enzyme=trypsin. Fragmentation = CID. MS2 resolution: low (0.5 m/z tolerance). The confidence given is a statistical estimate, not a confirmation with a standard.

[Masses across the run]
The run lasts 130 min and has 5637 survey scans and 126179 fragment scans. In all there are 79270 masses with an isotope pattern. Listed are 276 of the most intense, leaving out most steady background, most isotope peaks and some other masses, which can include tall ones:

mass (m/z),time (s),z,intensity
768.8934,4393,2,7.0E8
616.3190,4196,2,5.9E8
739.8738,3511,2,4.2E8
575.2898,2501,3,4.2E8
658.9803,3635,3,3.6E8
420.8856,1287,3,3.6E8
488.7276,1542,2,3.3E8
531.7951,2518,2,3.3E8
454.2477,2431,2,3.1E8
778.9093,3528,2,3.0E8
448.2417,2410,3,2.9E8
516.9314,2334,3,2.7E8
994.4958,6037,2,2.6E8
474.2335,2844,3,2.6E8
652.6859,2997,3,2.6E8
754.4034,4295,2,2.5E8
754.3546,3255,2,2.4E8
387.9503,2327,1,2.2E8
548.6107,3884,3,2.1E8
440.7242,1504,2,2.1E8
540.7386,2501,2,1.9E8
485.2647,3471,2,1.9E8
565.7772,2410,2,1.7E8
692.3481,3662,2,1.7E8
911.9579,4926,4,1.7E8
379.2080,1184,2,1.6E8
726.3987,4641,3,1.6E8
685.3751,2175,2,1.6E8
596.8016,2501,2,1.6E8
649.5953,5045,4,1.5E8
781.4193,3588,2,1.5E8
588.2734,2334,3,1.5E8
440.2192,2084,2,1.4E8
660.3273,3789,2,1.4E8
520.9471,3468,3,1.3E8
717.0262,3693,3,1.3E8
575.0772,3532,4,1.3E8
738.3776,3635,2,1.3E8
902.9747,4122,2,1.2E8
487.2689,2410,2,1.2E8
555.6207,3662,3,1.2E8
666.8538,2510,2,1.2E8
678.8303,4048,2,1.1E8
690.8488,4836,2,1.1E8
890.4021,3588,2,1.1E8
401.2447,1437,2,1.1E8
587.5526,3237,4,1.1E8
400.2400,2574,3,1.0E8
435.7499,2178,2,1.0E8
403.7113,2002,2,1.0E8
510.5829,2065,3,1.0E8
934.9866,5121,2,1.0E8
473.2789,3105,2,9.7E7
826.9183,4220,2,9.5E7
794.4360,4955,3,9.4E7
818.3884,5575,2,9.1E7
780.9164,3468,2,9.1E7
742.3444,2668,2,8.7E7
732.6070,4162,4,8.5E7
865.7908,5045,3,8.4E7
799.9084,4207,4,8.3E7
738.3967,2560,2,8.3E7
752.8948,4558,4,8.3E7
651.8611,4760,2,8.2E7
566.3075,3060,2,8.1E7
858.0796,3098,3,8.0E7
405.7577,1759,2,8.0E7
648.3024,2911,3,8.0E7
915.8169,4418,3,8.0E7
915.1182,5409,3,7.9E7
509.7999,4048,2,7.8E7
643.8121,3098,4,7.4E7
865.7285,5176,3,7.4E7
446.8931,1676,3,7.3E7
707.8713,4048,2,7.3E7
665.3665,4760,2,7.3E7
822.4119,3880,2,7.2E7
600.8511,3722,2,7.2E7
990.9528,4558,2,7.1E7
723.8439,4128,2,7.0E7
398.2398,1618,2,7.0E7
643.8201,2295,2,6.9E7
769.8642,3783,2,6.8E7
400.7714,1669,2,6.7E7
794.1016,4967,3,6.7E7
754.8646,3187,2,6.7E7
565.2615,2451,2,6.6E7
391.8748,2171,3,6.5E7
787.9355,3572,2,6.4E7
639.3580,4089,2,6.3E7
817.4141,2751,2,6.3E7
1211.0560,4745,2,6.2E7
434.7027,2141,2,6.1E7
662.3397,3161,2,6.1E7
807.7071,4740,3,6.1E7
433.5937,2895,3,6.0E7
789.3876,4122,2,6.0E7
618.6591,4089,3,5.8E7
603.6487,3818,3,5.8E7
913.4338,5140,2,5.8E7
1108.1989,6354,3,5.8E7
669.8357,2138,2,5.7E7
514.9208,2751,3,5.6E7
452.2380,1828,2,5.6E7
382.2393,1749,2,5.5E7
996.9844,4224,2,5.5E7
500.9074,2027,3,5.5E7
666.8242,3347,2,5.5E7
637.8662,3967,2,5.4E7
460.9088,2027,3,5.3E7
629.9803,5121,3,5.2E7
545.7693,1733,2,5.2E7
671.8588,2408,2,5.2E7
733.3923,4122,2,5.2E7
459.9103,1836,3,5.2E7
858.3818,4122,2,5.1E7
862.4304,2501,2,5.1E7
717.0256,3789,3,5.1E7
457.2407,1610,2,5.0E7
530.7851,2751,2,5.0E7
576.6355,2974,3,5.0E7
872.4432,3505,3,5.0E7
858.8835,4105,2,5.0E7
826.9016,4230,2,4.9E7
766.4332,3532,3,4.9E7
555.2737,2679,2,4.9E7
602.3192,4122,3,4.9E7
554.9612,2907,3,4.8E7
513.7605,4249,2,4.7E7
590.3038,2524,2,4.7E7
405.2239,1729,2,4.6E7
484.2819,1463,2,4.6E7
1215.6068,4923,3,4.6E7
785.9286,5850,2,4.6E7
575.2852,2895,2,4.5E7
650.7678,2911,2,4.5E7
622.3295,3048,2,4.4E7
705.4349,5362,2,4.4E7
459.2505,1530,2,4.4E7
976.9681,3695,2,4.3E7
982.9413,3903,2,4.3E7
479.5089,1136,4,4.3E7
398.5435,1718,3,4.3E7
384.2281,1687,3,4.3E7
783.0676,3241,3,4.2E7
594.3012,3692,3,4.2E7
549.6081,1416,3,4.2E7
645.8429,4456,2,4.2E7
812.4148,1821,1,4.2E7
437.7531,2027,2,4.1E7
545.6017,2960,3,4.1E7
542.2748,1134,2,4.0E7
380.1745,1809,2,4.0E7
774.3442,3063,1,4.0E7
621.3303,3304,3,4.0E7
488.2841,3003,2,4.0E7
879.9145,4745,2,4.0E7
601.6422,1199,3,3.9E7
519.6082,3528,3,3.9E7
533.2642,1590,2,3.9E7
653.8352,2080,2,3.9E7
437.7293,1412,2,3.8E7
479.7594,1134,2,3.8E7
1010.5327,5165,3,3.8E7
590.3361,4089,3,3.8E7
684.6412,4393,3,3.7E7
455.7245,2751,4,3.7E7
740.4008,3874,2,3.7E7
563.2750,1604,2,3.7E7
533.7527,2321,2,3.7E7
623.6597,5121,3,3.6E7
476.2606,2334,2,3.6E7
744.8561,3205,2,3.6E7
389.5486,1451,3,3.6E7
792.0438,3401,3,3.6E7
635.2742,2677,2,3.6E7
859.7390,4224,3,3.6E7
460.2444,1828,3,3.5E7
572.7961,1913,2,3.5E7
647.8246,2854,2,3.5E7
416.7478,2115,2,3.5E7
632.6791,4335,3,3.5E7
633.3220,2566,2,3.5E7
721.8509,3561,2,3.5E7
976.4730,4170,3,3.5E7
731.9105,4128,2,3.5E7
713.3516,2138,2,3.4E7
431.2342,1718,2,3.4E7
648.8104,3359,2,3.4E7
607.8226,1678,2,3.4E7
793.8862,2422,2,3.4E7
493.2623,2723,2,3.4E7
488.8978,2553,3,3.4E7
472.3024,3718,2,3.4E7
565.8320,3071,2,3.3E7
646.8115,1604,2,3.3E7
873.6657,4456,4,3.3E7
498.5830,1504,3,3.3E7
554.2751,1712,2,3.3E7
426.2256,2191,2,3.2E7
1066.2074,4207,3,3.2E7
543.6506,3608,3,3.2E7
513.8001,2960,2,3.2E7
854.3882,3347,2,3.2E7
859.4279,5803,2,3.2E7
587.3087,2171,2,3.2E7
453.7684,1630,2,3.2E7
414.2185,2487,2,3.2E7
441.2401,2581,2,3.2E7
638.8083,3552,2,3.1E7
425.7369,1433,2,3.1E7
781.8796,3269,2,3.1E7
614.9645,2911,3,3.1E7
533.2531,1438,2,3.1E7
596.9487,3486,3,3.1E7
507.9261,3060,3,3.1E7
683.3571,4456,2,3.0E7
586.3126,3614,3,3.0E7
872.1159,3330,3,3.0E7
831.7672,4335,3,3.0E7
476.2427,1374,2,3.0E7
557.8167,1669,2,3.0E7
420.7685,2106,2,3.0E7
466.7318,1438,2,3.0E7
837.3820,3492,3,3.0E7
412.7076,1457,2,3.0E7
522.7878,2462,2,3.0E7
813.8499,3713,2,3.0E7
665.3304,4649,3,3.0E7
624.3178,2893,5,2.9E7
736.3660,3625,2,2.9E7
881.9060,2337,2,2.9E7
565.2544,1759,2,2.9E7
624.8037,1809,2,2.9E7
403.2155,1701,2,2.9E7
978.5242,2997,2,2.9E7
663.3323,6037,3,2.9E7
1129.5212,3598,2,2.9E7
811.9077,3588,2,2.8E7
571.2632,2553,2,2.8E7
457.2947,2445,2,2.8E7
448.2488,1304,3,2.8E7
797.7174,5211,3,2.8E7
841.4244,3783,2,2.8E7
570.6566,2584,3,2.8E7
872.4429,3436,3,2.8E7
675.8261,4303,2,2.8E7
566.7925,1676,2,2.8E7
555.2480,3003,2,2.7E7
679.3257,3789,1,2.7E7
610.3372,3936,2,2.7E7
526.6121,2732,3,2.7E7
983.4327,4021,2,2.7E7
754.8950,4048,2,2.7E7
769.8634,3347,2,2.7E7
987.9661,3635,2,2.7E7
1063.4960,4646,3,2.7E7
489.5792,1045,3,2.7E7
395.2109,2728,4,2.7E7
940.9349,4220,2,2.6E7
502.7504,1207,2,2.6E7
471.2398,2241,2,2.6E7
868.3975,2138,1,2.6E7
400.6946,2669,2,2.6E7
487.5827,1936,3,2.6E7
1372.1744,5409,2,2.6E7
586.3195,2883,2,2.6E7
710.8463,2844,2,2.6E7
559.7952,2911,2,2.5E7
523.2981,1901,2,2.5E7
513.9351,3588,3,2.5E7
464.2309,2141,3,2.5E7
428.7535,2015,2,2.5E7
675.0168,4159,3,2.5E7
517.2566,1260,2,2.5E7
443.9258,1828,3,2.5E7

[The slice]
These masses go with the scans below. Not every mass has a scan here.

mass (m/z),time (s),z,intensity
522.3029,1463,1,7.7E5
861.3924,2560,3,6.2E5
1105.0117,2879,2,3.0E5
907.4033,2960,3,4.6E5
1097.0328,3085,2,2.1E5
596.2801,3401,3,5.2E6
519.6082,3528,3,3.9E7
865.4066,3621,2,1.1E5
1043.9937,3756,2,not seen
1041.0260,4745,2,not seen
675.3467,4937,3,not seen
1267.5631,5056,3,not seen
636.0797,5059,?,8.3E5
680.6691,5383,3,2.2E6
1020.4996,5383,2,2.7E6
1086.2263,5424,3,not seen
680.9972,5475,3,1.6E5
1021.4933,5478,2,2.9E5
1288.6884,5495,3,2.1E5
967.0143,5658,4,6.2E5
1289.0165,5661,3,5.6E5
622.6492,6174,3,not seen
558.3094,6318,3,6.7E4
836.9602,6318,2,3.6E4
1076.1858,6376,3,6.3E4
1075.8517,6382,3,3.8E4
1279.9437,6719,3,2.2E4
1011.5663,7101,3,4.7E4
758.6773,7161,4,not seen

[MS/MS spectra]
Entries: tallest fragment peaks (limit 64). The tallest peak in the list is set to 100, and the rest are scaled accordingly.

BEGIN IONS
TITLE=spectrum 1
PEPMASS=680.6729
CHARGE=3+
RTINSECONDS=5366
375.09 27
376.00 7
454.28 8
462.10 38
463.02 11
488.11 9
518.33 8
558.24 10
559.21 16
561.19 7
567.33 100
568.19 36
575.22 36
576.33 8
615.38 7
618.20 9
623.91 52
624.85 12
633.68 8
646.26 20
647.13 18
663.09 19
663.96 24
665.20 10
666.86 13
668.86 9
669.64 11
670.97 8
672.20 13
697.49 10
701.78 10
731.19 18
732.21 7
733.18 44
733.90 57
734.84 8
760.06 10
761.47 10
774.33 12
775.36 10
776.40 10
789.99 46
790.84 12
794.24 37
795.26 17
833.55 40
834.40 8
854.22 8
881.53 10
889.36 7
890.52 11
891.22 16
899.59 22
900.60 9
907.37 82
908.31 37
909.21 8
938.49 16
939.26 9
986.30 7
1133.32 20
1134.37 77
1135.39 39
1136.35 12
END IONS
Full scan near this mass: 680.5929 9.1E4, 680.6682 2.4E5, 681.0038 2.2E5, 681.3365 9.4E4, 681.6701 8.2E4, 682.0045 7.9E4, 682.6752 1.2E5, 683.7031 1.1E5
Peak assignments:
- y3, 375.09
- y4, 462.10
- y5, 575.22
- y6, 646.26
- y7, 774.33
- y10, 1133.32
- y10++, 567.33
- y11++, 623.91
- y13++, 761.47
- y15++, 899.59
- b6, 794.24
- b7, 907.37
- b7++, 454.28
- b10++, 633.68
- b12++, 733.18
- b13++, 789.99
- b14++, 833.55
- b7-H2O, 889.36
- b8-H2O, 986.30
- b15-H2O++, 881.53
- b16-H2O++, 938.49
- y10-H2O++ or y5-NH3, 558.24
- b15++ or y15-H2O++, 890.52
- y3 iso1, 376.00
- y4 iso1, 463.02
- y5 iso1, 576.33
- b6 iso1, 795.26
- b7 iso1, 908.31
Matches:
* IEFEQFLPMMQAISNNK: 0.99

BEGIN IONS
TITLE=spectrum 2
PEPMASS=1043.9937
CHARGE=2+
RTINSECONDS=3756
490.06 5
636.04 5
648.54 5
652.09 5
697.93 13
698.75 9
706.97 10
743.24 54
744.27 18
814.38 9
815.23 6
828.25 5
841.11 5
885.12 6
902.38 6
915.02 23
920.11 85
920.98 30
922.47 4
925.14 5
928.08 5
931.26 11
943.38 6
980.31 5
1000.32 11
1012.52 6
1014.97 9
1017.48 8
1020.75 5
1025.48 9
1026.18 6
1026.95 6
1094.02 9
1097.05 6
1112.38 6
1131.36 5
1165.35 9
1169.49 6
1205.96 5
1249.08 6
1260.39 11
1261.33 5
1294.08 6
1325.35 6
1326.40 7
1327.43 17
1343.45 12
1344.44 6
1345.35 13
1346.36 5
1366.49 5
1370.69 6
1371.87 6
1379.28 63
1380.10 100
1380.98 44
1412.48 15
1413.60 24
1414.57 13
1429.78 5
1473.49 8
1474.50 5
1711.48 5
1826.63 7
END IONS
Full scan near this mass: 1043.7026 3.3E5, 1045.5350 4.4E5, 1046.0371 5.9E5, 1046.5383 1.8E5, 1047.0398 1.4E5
Peak assignments:
- y4, 490.06
- y7, 743.24
- y8, 814.38
- y10, 1000.32
- y11, 1131.36
- y12, 1260.39
- y14, 1473.49
- y20++, 1014.97
- b14, 1343.45
- b18, 1711.48
- b14-H2O, 1325.35
- b14-NH3, 1326.40
- a15, 1412.48
- y7 iso1, 744.27
- y8 iso1, 815.23
- y12 iso1, 1261.33
- b14 iso1, 1344.44
- y14 iso1, 1474.50
Matches:
* GQVGGDVNVEMDAAPGVDLSR isolated at M+1: 0.60
* GQVGGDVN[Deamidated]VEMDAAPGVDLSR: 0.05

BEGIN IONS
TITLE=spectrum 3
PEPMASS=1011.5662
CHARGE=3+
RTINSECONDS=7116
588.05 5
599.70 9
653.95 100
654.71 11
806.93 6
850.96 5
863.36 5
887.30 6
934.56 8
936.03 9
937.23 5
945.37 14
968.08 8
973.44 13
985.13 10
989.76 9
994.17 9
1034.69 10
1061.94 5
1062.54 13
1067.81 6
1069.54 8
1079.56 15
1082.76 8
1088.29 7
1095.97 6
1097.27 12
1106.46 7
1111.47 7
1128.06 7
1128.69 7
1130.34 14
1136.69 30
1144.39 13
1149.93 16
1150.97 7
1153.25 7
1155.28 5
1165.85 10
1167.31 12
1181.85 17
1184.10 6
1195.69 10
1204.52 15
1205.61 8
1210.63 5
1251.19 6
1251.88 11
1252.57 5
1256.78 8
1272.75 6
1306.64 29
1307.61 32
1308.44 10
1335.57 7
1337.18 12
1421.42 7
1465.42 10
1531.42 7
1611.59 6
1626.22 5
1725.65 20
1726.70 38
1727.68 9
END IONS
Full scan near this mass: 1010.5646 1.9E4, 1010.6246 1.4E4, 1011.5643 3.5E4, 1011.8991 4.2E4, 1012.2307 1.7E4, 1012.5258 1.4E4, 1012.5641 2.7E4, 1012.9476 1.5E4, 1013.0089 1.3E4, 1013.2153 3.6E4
Peak assignments:
- y12, 1306.64
- y12++, 653.95
- y17++, 934.56
- y21++, 1155.28
- y22++, 1204.52
- b16++, 806.93
- b26++, 1337.18
- y18-H2O++, 989.76
- y22-H2O++, 1195.69
- a12, 1136.69
Matches:
* IVAVIGAVVDVQFDEGLPPILNALEVQGR isolated at M+1: 0.40

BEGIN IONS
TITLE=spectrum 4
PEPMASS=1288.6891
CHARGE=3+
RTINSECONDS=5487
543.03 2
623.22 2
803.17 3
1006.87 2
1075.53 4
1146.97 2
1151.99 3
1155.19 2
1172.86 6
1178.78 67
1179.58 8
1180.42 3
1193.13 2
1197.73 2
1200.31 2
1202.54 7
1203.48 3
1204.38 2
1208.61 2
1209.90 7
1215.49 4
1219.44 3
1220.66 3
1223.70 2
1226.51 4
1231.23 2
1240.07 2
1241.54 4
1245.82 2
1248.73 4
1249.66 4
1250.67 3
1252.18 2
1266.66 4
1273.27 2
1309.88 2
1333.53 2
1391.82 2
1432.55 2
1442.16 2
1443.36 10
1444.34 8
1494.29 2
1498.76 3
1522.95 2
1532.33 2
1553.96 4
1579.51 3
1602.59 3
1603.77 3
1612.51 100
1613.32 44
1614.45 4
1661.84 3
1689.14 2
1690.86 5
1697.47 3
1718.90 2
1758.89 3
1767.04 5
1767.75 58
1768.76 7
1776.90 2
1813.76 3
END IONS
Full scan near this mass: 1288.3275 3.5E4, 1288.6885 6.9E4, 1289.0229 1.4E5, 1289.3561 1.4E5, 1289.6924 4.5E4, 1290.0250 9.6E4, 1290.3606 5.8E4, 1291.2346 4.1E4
Peak assignments:
- y23++, 1273.27
- y26++, 1443.36
- y29++, 1612.51
- y32++, 1718.90
- y33++, 1767.75
- y33+++, 1178.78
- b30++, 1522.95
- b8-H2O, 623.22
Matches:
* TSAAPGGVPLQPQDLEFTKLPNGLVIASLENYAPLSR: 0.90

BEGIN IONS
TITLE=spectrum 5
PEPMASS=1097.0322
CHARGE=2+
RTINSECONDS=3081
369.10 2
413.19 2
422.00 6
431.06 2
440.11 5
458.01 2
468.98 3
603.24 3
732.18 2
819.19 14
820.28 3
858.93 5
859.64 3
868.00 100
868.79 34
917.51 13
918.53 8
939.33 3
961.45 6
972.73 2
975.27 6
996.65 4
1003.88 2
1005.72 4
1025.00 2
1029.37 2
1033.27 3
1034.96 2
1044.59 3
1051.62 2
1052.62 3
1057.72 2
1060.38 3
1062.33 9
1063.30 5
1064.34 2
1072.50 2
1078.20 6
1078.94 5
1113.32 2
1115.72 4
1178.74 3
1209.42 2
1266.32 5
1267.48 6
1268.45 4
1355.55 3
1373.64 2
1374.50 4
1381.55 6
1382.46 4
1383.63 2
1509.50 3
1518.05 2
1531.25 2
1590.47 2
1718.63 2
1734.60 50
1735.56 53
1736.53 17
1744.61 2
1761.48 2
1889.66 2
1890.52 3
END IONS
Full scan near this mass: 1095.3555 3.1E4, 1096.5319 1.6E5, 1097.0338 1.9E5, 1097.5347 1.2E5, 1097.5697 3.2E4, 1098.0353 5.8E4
Peak assignments:
- y4, 431.06
- y6, 603.24
- y7, 732.18
- y8, 819.19
- y10, 975.27
- y11, 1062.33
- y12, 1209.42
- y13, 1266.32
- y14, 1381.55
- y15, 1509.50
- y17, 1734.60
- y17++, 868.00
- y18++, 917.51
- b5, 458.01
- b14, 1373.64
- b20, 1889.66
- b5-H2O, 440.11
- b11-NH3, 1113.32
- b14-H2O, 1355.55
- b18-NH3, 1744.61
- y8 iso1, 820.28
- y11 iso1, 1063.30
- y14 iso1, 1382.46
- y17 iso1, 1735.56
Matches:
* SLASVPQQN[Deamidated]GFSGVSETAGAQR isolated at M+1: 0.90

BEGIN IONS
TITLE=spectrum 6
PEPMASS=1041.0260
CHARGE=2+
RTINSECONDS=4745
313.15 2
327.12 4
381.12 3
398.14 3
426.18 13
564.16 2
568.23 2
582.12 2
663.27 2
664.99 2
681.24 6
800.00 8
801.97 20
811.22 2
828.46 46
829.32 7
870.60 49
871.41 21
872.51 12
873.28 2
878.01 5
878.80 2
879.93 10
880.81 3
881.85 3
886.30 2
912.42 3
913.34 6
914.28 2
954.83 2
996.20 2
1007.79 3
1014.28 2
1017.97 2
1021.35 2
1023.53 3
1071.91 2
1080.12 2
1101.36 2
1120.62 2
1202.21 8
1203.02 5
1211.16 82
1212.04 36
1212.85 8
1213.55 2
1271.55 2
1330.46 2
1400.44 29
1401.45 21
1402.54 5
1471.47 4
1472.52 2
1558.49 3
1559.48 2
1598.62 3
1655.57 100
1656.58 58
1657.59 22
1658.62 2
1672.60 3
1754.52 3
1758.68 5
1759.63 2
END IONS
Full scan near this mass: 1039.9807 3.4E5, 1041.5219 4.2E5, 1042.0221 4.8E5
Peak assignments:
- y6, 811.22
- y7, 912.42
- y11, 1400.44
- y12, 1471.47
- y13, 1558.49
- y14, 1655.57
- y14++, 828.46
- y15++, 878.01
- b4, 327.12
- b5, 426.18
- b8, 681.24
- b16, 1672.60
- b8-H2O, 663.27
- a5, 398.14
- a7, 582.12
- y11 iso1, 1401.45
- y12 iso1, 1472.52
- y13 iso1, 1559.48
- y14 iso1, 1656.58
Matches:
* AAIAVPSAPYDITC[Carbamidomethyl]LESFR: 0.99

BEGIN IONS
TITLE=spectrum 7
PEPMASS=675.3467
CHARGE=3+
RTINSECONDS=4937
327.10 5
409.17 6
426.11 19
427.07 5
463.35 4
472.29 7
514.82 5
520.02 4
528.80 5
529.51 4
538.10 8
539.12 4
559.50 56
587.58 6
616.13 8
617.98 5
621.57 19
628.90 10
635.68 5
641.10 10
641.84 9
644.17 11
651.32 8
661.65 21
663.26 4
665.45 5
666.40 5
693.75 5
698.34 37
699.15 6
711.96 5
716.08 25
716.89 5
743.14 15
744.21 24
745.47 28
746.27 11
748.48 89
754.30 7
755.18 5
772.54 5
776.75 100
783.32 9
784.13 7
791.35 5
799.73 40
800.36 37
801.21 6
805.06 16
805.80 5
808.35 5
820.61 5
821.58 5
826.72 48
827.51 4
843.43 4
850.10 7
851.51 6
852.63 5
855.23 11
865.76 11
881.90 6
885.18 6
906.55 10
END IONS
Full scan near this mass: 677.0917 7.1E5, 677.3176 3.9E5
Against scan 6, the neutral mass is about 57.02 Da lighter. Shared peaks include that scan's b4 and b5. Moved by the same mass, divided by the ion's charge: scan 6's y6 to 754.30, y7 to 855.23, y14++ to 799.73.
Peak assignments:
- y3, 409.17
- y4, 538.10
- y5, 651.32
- y6, 754.30
- y7, 855.23
- y14++, 799.73
- b4, 327.10
- b5, 426.11
- b15++, 744.21
- b5 iso1, 427.07
Matches:
* AAIAVPSAPYDITCLESFR: 0.80

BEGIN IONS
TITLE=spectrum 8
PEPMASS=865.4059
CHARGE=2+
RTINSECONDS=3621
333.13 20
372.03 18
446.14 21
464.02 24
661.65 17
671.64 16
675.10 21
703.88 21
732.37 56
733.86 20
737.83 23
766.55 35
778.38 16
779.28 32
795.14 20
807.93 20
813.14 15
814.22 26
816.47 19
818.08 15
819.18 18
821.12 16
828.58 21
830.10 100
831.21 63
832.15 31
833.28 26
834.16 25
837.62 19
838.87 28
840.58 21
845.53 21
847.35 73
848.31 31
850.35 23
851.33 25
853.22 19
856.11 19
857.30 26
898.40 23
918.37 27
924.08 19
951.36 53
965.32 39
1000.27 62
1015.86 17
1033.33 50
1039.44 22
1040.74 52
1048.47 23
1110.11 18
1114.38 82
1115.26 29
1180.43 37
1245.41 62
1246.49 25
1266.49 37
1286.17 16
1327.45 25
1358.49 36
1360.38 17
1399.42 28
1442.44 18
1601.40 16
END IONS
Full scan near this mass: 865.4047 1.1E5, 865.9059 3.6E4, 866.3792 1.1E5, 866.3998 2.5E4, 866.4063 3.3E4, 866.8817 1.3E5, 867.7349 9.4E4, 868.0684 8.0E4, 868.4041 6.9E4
Peak assignments:
- y3, 464.02
- y7, 850.35
- y8, 951.36
- y9, 1114.38
- y10, 1245.41
- y11, 1358.49
- b4, 372.03
- b7, 779.28
- b12, 1266.49
- b14++, 778.38
- y3-H2O, 446.14
- y5-NH3, 675.10
- p-H2O++, 856.11
- y9 iso1, 1115.26
- y10 iso1, 1246.49
Matches:
* KGADIMYTGTLDCWR: 0.99

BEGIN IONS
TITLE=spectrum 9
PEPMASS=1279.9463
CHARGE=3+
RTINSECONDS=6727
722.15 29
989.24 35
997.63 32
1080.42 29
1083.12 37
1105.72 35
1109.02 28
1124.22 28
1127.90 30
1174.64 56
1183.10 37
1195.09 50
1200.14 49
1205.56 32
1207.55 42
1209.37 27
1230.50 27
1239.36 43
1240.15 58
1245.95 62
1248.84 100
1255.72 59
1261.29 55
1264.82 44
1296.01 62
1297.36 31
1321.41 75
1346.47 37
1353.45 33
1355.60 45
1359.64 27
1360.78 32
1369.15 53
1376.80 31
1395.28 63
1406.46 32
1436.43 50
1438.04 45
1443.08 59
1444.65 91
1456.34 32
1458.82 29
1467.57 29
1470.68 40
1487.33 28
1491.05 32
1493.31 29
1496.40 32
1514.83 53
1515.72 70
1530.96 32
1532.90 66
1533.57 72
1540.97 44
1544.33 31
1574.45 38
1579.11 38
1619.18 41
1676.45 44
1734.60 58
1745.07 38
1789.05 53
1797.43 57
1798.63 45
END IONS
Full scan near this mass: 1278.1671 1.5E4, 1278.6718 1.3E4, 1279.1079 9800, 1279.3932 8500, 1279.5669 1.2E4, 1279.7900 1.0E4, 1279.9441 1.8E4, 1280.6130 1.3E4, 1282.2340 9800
Peak assignments:
- y12, 1359.64
- y23++, 1360.78
- b18++, 1083.12
- b20++, 1183.10
- b26++, 1533.57
- b28++, 1619.18
- b31++, 1797.43
- b25-H2O++, 1467.57
- b11-H2O or b21-H2O++, 1230.50
Matches:
* HLPQQPTLSDMTMYEMNFSLLVEDMLGN[Deamidated]IDQPK isolated at M+1: 0.30
* HLPQQPTLSDMTMYEMNFSLLVEDMLGNIDQPK isolated at M+2: 0.10

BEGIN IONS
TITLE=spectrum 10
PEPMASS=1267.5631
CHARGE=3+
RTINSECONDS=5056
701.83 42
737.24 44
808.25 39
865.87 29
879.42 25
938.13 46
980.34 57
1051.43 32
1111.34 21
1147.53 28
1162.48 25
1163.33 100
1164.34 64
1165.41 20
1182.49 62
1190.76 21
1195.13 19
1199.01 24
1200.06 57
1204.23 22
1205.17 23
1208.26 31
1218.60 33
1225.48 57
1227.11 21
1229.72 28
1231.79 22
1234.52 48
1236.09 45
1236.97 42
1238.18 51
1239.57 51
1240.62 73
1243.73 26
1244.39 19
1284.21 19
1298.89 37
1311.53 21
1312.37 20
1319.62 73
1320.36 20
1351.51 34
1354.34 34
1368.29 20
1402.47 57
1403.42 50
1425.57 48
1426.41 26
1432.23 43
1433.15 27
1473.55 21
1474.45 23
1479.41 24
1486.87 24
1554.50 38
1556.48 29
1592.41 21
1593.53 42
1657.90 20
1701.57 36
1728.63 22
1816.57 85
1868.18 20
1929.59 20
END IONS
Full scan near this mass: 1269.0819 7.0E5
Peak assignments:
- y8, 938.13
- y10, 1163.33
- y11, 1234.52
- y13, 1402.47
- y13++, 701.83
- y14, 1473.55
- y24++, 1225.48
- b12, 1351.51
- b14, 1479.41
- b15, 1592.41
- b23++, 1200.06
- b25++, 1284.21
- b26++, 1319.62
- b27++, 1368.29
- b28++, 1432.23
- b24-H2O++, 1239.57
- y14++ or y6-NH3, 737.24
- y13 iso1, 1403.42
- y14 iso1, 1474.45
Matches:
* DASSYLMMEHVSGALSDLSFGEAPAAPQPSM[Oxidation]SSEER: 0.90

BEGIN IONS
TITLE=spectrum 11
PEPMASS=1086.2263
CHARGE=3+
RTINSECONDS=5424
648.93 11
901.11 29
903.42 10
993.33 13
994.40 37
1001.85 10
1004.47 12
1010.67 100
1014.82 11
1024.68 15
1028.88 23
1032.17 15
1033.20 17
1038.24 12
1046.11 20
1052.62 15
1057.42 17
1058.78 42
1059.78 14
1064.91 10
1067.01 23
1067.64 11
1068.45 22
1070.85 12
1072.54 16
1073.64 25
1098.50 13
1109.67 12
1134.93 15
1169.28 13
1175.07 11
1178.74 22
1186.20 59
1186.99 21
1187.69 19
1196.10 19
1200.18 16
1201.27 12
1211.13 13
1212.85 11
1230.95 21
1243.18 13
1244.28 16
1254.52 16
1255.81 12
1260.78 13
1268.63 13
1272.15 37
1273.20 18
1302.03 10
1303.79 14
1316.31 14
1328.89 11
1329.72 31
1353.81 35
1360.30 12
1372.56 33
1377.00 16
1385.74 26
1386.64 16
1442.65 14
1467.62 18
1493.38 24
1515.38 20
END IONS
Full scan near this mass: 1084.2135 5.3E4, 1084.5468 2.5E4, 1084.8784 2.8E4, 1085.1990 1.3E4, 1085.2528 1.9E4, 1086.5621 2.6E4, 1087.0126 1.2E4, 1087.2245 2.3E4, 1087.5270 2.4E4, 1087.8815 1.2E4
Peak assignments:
- y11, 1372.56
- y21++, 1186.20
- y23++, 1272.15
- y24++, 1353.81
- y27++, 1515.38
- y27+++, 1010.67
Matches:
* NLPLIYGDPPPEVIGVPLEDLDPYYSDKK: 0.60

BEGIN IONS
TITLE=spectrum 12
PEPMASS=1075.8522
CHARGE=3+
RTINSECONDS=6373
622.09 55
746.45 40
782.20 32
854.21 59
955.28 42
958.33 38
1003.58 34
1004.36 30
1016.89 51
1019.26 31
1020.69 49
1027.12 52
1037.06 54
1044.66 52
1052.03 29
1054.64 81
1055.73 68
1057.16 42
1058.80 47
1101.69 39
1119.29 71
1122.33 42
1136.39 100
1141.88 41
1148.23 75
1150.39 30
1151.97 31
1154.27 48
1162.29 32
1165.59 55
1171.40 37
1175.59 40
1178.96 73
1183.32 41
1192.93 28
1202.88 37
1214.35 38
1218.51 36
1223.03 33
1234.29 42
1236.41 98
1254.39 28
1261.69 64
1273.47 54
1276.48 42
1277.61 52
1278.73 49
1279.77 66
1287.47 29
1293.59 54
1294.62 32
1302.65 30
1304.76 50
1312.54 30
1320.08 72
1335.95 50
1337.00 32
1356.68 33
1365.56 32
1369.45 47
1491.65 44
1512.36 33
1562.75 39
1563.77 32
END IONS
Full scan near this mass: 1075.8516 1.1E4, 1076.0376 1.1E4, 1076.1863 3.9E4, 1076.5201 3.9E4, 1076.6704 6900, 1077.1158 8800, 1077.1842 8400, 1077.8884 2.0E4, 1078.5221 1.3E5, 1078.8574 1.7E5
Peak assignments:
- y5, 622.09
- y7, 854.21
- y8, 955.28
- y10, 1183.32
- y24++, 1335.95
- b14, 1491.65
- b14++, 746.45
- b15, 1562.75
- b15++, 782.20
- b21++, 1136.39
- b24++, 1302.65
Matches:
* VIITEIDPINALQAAMEGYEVTTMDEAC[Carbamidomethyl]K: 0.90

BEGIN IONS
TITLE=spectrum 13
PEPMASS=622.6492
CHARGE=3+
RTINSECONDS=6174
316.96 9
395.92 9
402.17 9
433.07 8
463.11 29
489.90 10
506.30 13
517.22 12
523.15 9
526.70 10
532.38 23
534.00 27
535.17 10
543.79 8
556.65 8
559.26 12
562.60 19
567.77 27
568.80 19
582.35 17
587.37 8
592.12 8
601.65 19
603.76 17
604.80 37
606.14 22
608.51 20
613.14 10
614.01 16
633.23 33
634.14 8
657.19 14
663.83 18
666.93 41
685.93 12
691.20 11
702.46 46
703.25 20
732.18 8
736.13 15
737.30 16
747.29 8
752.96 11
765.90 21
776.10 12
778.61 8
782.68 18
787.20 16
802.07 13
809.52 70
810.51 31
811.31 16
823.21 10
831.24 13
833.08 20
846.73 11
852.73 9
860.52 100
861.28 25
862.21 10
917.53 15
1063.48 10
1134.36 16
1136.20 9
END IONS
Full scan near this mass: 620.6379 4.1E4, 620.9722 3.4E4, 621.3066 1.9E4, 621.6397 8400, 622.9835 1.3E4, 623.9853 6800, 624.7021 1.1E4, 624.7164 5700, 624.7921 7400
Peak assignments:
- y4, 463.11
- y5, 534.00
- y6, 633.23
- y7, 732.18
- y8++, 402.17
- y13++, 736.13
- y14++, 809.52
- b3, 395.92
- b8, 1063.48
- b8++, 532.38
- b9, 1134.36
- b9++, 567.77
- b11++, 666.93
- b12++, 702.46
- b15++, 860.52
- y5 iso1, 535.17
- y6 iso1, 634.14
Matches:
* TFFPEFFFAVVAC[Carbamidomethyl]GVK: 0.90

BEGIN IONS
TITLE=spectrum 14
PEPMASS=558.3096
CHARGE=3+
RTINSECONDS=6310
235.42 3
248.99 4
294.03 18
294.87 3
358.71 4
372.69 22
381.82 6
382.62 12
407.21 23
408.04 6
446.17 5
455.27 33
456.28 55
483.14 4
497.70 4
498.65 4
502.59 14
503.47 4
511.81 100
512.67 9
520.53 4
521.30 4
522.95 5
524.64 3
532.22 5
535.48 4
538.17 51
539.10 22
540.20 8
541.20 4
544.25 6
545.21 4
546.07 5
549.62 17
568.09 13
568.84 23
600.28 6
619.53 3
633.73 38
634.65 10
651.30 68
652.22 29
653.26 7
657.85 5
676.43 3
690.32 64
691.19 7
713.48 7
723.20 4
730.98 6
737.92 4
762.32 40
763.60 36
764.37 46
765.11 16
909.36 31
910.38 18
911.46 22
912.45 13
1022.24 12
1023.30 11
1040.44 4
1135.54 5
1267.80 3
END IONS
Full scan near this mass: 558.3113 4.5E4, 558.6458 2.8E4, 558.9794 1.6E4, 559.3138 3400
Peak assignments:
- y2, 294.03
- y3, 407.21
- y4, 538.17
- y5, 651.30
- y6, 764.37
- y6++, 382.62
- y7, 911.46
- y7++, 456.28
- y8, 1040.44
- b4, 532.22
- b6, 762.32
- b6++, 381.82
- b7, 909.36
- b7++, 455.27
- b8++, 511.81
- b9, 1135.54
- b9++, 568.09
- b10++, 633.73
- b11++, 690.32
- b12++, 763.60
- b6-H2O++, 372.69
- b7-H2O++, 446.17
- b8-H2O++, 502.59
- y3 iso1, 408.04
- y4 iso1, 539.10
- y5 iso1, 652.22
- b7 iso1, 910.38
- y7 iso1, 912.45
Matches:
* RLDFTEFLLMIFK: 0.90
* RLDFTEFILMIFK: 0.10

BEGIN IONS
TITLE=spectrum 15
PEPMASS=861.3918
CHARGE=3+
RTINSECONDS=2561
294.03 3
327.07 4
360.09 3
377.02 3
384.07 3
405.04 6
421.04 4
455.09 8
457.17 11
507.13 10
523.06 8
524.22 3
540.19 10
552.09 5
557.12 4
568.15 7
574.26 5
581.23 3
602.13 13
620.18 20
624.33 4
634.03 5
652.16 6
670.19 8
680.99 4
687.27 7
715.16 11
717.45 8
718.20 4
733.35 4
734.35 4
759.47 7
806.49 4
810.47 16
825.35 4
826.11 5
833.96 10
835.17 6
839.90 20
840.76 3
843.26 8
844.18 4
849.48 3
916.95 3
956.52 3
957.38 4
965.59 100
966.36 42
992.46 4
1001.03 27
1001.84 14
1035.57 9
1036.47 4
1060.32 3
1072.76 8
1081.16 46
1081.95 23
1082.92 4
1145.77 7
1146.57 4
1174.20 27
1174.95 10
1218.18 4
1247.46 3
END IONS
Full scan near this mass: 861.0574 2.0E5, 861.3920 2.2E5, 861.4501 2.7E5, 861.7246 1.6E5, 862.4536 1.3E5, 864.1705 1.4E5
Peak assignments:
- y8, 734.35
- y13, 1247.46
- y17++, 810.47
- y19++, 916.95
- y20++, 965.59
- y21++, 1001.03
- y22++, 1081.16
- y23++, 1145.77
- y24++, 1174.20
- b4, 421.04
- b5, 581.23
- b6, 652.16
Matches:
* M[Oxidation]SGEC[Carbamidomethyl]APNVSVSVSTSHTTISGGGSR isolated at M+1: 0.40

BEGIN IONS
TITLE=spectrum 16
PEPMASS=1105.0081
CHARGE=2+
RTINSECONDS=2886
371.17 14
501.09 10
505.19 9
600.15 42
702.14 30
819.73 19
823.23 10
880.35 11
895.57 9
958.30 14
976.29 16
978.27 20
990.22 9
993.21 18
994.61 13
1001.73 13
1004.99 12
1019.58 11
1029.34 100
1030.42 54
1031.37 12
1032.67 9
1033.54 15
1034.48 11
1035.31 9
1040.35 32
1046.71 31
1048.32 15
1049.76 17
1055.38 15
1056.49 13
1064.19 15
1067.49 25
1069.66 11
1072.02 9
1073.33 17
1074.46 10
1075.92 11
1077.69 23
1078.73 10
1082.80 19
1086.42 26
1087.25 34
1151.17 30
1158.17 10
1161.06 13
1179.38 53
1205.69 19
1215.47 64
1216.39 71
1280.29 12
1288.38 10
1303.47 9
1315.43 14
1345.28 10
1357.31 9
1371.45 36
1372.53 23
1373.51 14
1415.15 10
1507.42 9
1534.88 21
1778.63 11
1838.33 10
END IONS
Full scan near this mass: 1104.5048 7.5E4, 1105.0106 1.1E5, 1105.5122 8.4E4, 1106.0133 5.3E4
Peak assignments:
- y3, 371.17
- y6, 702.14
- y9, 1029.34
- y10, 1158.17
- y11, 1215.47
- y13, 1371.45
- y16, 1778.63
- y19++, 1055.38
- b14, 1507.42
- b9-H2O, 976.29
- y9 iso1, 1030.42
- y13 iso1, 1372.53
Matches:
* VMAEN[Deamidated]EYGVGEPTETTEPVR: 0.45
* VMAENEYGVGEPTETTEPVR isolated at M+1: 0.35

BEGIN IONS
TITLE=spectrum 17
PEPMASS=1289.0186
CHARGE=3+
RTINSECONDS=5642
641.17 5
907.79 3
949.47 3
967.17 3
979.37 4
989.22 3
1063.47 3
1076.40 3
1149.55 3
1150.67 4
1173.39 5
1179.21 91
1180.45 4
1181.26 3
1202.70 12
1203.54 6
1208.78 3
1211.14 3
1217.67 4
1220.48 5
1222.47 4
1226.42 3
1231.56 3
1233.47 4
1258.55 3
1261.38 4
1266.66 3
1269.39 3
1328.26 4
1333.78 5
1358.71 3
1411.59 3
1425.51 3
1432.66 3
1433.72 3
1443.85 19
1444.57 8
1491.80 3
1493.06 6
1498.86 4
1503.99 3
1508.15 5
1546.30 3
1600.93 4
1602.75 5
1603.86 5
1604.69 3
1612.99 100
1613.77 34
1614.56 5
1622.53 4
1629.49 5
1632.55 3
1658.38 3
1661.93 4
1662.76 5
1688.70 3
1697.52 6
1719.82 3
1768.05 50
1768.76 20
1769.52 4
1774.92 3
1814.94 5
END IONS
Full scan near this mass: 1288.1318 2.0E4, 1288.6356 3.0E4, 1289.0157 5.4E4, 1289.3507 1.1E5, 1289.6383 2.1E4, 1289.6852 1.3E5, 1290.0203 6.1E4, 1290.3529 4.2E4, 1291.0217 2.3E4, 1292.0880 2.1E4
Compared with scan 4, this peptide measures about 0.99 Da heavier. Recurring here: that scan's y26++, y29++, y33++ and y33+++.
Peak assignments:
- y8, 949.47
- y10, 1149.55
- y11, 1220.48
- y15, 1602.75
- y17, 1814.94
- y26++, 1443.85
- y29++, 1612.99
- y33++, 1768.05
- y33+++, 1179.21
- y34+++, 1202.70
- b8, 641.17
- b11, 979.37
- b12, 1076.40
- b25++, 1266.66
- b27++, 1358.71
- b32++, 1661.93
- y15 iso1, 1603.86
Matches:
* TSAAPGGVPLQPQDLEFTKLPN[Deamidated]GLVIASLENYAPLSR: 0.85

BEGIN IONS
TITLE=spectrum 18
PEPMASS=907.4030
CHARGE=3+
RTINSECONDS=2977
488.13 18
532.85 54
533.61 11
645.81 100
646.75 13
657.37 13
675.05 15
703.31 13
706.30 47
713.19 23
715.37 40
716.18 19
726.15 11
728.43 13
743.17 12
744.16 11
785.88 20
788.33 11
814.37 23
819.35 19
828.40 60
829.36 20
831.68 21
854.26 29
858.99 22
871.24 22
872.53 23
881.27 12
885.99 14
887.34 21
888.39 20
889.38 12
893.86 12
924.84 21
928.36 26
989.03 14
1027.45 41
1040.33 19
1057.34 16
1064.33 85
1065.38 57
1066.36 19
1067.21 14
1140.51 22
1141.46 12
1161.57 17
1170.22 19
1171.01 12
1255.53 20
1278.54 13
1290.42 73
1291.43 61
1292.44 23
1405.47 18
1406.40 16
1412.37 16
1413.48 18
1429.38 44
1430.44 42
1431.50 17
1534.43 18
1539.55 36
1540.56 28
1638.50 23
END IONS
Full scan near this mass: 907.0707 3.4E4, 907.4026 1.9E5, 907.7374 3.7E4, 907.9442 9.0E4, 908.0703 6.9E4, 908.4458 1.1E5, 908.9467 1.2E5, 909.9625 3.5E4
Peak assignments:
- y9, 1064.33
- y9++, 532.85
- y11, 1290.42
- y11++, 645.81
- y12, 1405.47
- y12++, 703.31
- y13, 1534.43
- y14++, 831.68
- y15++, 924.84
- y16++, 989.03
- b6, 743.17
- b7, 871.24
- b8, 1057.34
- b11, 1429.38
- b11++, 715.37
- b13++, 828.40
- b19++, 1170.22
- b6-NH3, 726.15
- b7-NH3, 854.26
- b8-NH3, 1040.33
- b13-H2O++, 819.35
- b11-H2O++ or y6-NH3, 706.30
- y9 iso1, 1065.38
- y11 iso1, 1291.43
- y12 iso1, 1406.40
- b11 iso1, 1430.44
Matches:
* QREPTMQWQEDPEPEDENVYAK isolated at M+1: 0.90

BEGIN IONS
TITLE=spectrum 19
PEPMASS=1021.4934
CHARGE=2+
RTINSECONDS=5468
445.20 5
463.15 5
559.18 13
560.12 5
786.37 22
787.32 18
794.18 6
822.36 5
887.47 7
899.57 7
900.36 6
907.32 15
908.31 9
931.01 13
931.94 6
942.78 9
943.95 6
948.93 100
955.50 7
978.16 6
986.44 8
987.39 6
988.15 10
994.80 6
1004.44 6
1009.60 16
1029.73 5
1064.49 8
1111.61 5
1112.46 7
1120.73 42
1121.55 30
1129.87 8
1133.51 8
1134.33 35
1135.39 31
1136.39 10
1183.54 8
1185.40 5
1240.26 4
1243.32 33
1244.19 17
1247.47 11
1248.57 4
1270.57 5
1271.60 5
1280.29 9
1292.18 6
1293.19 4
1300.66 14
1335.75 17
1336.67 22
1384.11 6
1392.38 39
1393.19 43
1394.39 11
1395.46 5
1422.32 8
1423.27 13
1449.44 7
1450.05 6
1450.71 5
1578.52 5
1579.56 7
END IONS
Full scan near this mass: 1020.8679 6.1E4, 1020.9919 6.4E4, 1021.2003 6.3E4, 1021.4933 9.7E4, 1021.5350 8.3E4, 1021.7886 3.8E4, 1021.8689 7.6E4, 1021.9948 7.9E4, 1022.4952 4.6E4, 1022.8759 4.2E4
Peak assignments: no assignments
Matches: not identified

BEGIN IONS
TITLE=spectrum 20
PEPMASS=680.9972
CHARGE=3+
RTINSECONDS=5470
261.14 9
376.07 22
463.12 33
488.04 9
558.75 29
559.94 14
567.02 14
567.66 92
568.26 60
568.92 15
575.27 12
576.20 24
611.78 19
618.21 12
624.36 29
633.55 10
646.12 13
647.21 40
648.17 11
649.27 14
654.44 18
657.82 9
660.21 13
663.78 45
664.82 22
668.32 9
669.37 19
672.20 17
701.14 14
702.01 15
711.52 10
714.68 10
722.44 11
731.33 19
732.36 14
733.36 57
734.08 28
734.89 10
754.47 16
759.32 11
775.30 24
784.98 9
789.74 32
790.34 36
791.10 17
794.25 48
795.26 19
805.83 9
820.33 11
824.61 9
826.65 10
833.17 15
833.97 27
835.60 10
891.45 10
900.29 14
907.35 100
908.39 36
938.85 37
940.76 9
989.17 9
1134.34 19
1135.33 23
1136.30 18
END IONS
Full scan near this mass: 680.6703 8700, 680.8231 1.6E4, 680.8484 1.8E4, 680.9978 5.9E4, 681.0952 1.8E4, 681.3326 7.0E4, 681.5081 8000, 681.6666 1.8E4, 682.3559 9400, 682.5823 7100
Against scan 1, this peptide measures about 0.97 Da heavier. Shared peaks include scan 1's b6, b7, b12++, b13++, y10++ and y11++.
Peak assignments:
- y2, 261.14
- y3, 376.07
- y4, 463.12
- y5, 576.20
- y7, 775.30
- y10, 1134.34
- y10++, 567.66
- y11++, 624.36
- y15++, 900.29
- b6, 794.25
- b7, 907.35
- b12++, 733.36
- b13++, 790.34
- b16-H2O++, 938.85
- y6 or b5, 647.21
- b6 iso1, 795.26
- b7 iso1, 908.39
Matches:
* IEFEQFLPMMQAISN[Deamidated]NK: 0.75
* IEFEQFLPMMQAISNN[Deamidated]K: 0.20

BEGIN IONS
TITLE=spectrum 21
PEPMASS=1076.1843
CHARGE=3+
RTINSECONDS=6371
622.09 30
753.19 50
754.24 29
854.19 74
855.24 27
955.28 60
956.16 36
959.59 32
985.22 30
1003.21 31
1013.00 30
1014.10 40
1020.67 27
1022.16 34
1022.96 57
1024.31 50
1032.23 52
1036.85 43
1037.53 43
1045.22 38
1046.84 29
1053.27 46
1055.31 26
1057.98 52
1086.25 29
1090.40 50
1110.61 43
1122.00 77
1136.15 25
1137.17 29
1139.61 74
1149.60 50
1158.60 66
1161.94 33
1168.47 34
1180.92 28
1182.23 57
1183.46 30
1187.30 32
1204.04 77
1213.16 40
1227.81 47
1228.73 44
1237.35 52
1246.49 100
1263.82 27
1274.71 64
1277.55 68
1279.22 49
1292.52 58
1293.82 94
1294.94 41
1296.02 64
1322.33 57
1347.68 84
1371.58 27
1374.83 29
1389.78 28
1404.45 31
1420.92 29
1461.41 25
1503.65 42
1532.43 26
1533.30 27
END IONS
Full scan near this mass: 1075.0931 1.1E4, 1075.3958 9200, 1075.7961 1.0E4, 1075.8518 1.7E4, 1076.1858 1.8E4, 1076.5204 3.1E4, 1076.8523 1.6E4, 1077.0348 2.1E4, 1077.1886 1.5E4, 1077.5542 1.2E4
Peak assignments:
- y5, 622.09
- y6, 753.19
- y7, 854.19
- y8, 955.28
- y13, 1532.43
- y18++, 1024.31
- y23++, 1279.22
- b12, 1292.52
- b13, 1420.92
- b19++, 1022.16
- b20++, 1086.25
- b21++, 1136.15
- b23++, 1237.35
- y6 iso1, 754.24
- y7 iso1, 855.24
- y8 iso1, 956.16
- y13 iso1, 1533.30
Matches:
* VIITEIDPINALQAAMEGYEVTTMDEAC[Carbamidomethyl]K isolated at M+1: 0.85

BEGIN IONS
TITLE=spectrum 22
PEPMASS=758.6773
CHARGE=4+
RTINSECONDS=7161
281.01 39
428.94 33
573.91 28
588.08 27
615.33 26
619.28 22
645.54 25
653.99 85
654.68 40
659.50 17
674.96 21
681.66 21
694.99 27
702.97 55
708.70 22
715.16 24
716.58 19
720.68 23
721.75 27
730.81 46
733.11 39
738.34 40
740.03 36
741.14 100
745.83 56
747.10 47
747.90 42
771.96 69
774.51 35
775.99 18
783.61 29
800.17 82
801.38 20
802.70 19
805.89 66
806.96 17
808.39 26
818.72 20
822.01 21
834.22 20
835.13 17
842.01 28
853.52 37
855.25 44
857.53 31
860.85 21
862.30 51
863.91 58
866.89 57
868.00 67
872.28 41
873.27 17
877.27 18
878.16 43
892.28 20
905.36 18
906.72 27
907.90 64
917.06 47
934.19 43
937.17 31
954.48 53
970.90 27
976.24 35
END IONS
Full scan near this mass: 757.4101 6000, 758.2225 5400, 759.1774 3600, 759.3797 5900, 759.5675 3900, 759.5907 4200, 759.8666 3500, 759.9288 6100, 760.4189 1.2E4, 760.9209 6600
Peak assignments:
- y5, 588.08
- y16++, 860.85
- b17++, 863.91
Matches:
* IVAVIGAVVDVQFDEGLPPILNALEVQGR: 0.60

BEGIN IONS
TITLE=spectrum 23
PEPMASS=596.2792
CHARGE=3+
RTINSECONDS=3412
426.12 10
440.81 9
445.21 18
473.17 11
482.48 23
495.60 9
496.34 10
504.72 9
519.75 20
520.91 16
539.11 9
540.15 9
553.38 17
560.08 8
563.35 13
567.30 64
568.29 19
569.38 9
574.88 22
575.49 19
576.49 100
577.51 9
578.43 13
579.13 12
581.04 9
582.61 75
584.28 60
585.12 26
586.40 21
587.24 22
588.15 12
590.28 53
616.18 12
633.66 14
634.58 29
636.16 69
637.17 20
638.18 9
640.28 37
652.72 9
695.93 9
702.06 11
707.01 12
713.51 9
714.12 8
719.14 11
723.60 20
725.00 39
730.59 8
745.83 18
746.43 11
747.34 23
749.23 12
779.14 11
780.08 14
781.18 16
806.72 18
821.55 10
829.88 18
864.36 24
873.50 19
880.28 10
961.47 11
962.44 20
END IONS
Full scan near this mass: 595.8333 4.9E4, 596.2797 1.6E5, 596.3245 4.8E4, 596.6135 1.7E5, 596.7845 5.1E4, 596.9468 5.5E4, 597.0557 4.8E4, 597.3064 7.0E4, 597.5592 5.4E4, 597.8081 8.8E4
Peak assignments:
- y4, 636.16
- y5, 749.23
- y8++, 504.72
- y9++, 586.40
- y14++, 829.88
- b6, 616.18
- b8, 880.28
- b8++, 440.81
- b10++, 519.75
- b11++, 576.49
- b13++, 714.12
- b11-H2O++, 567.30
- p-H2O+++, 590.28
- y4 iso1, 637.17
Matches:
* KGADIMYTGTLDC[Carbamidomethyl]WR: 0.99

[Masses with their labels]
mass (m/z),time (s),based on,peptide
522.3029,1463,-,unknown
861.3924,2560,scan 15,M[Oxidation]SGEC[Carbamidomethyl]APNVSVSVSTSHTTISGGGSR isolated at M+1 (only a guess)
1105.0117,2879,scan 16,VMAEN[Deamidated]EYGVGEPTETTEPVR (only a guess)
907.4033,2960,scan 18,QREPTMQWQEDPEPEDENVYAK isolated at M+1
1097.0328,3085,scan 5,SLASVPQQN[Deamidated]GFSGVSETAGAQR isolated at M+1
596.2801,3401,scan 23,KGADIMYTGTLDC[Carbamidomethyl]WR
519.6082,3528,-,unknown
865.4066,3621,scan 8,KGADIMYTGTLDCWR
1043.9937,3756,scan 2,GQVGGDVNVEMDAAPGVDLSR isolated at M+1 (uncertain)
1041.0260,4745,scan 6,AAIAVPSAPYDITC[Carbamidomethyl]LESFR
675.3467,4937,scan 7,AAIAVPSAPYDITCLESFR (uncertain)
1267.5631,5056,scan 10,DASSYLMMEHVSGALSDLSFGEAPAAPQPSM[Oxidation]SSEER
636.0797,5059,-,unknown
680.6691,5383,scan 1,IEFEQFLPMMQAISNNK
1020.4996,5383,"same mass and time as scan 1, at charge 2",IEFEQFLPMMQAISNNK
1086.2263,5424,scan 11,NLPLIYGDPPPEVIGVPLEDLDPYYSDKK (uncertain)
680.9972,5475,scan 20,IEFEQFLPMMQAISN[Deamidated]NK (site uncertain)
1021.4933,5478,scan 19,unknown
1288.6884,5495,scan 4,TSAAPGGVPLQPQDLEFTKLPNGLVIASLENYAPLSR
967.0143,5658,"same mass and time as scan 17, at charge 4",TSAAPGGVPLQPQDLEFTKLPN[Deamidated]GLVIASLENYAPLSR
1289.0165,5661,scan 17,TSAAPGGVPLQPQDLEFTKLPN[Deamidated]GLVIASLENYAPLSR
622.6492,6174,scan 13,TFFPEFFFAVVAC[Carbamidomethyl]GVK
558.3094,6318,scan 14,RLDFTEFLLMIFK
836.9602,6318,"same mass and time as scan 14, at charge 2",RLDFTEFLLMIFK
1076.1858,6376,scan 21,VIITEIDPINALQAAMEGYEVTTMDEAC[Carbamidomethyl]K isolated at M+1
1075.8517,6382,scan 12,VIITEIDPINALQAAMEGYEVTTMDEAC[Carbamidomethyl]K
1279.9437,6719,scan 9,HLPQQPTLSDMTMYEMNFSLLVEDMLGN[Deamidated]IDQPK isolated at M+1 (only a guess)
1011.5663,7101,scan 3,IVAVIGAVVDVQFDEGLPPILNALEVQGR isolated at M+1 (only a guess)
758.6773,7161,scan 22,IVAVIGAVVDVQFDEGLPPILNALEVQGR (uncertain)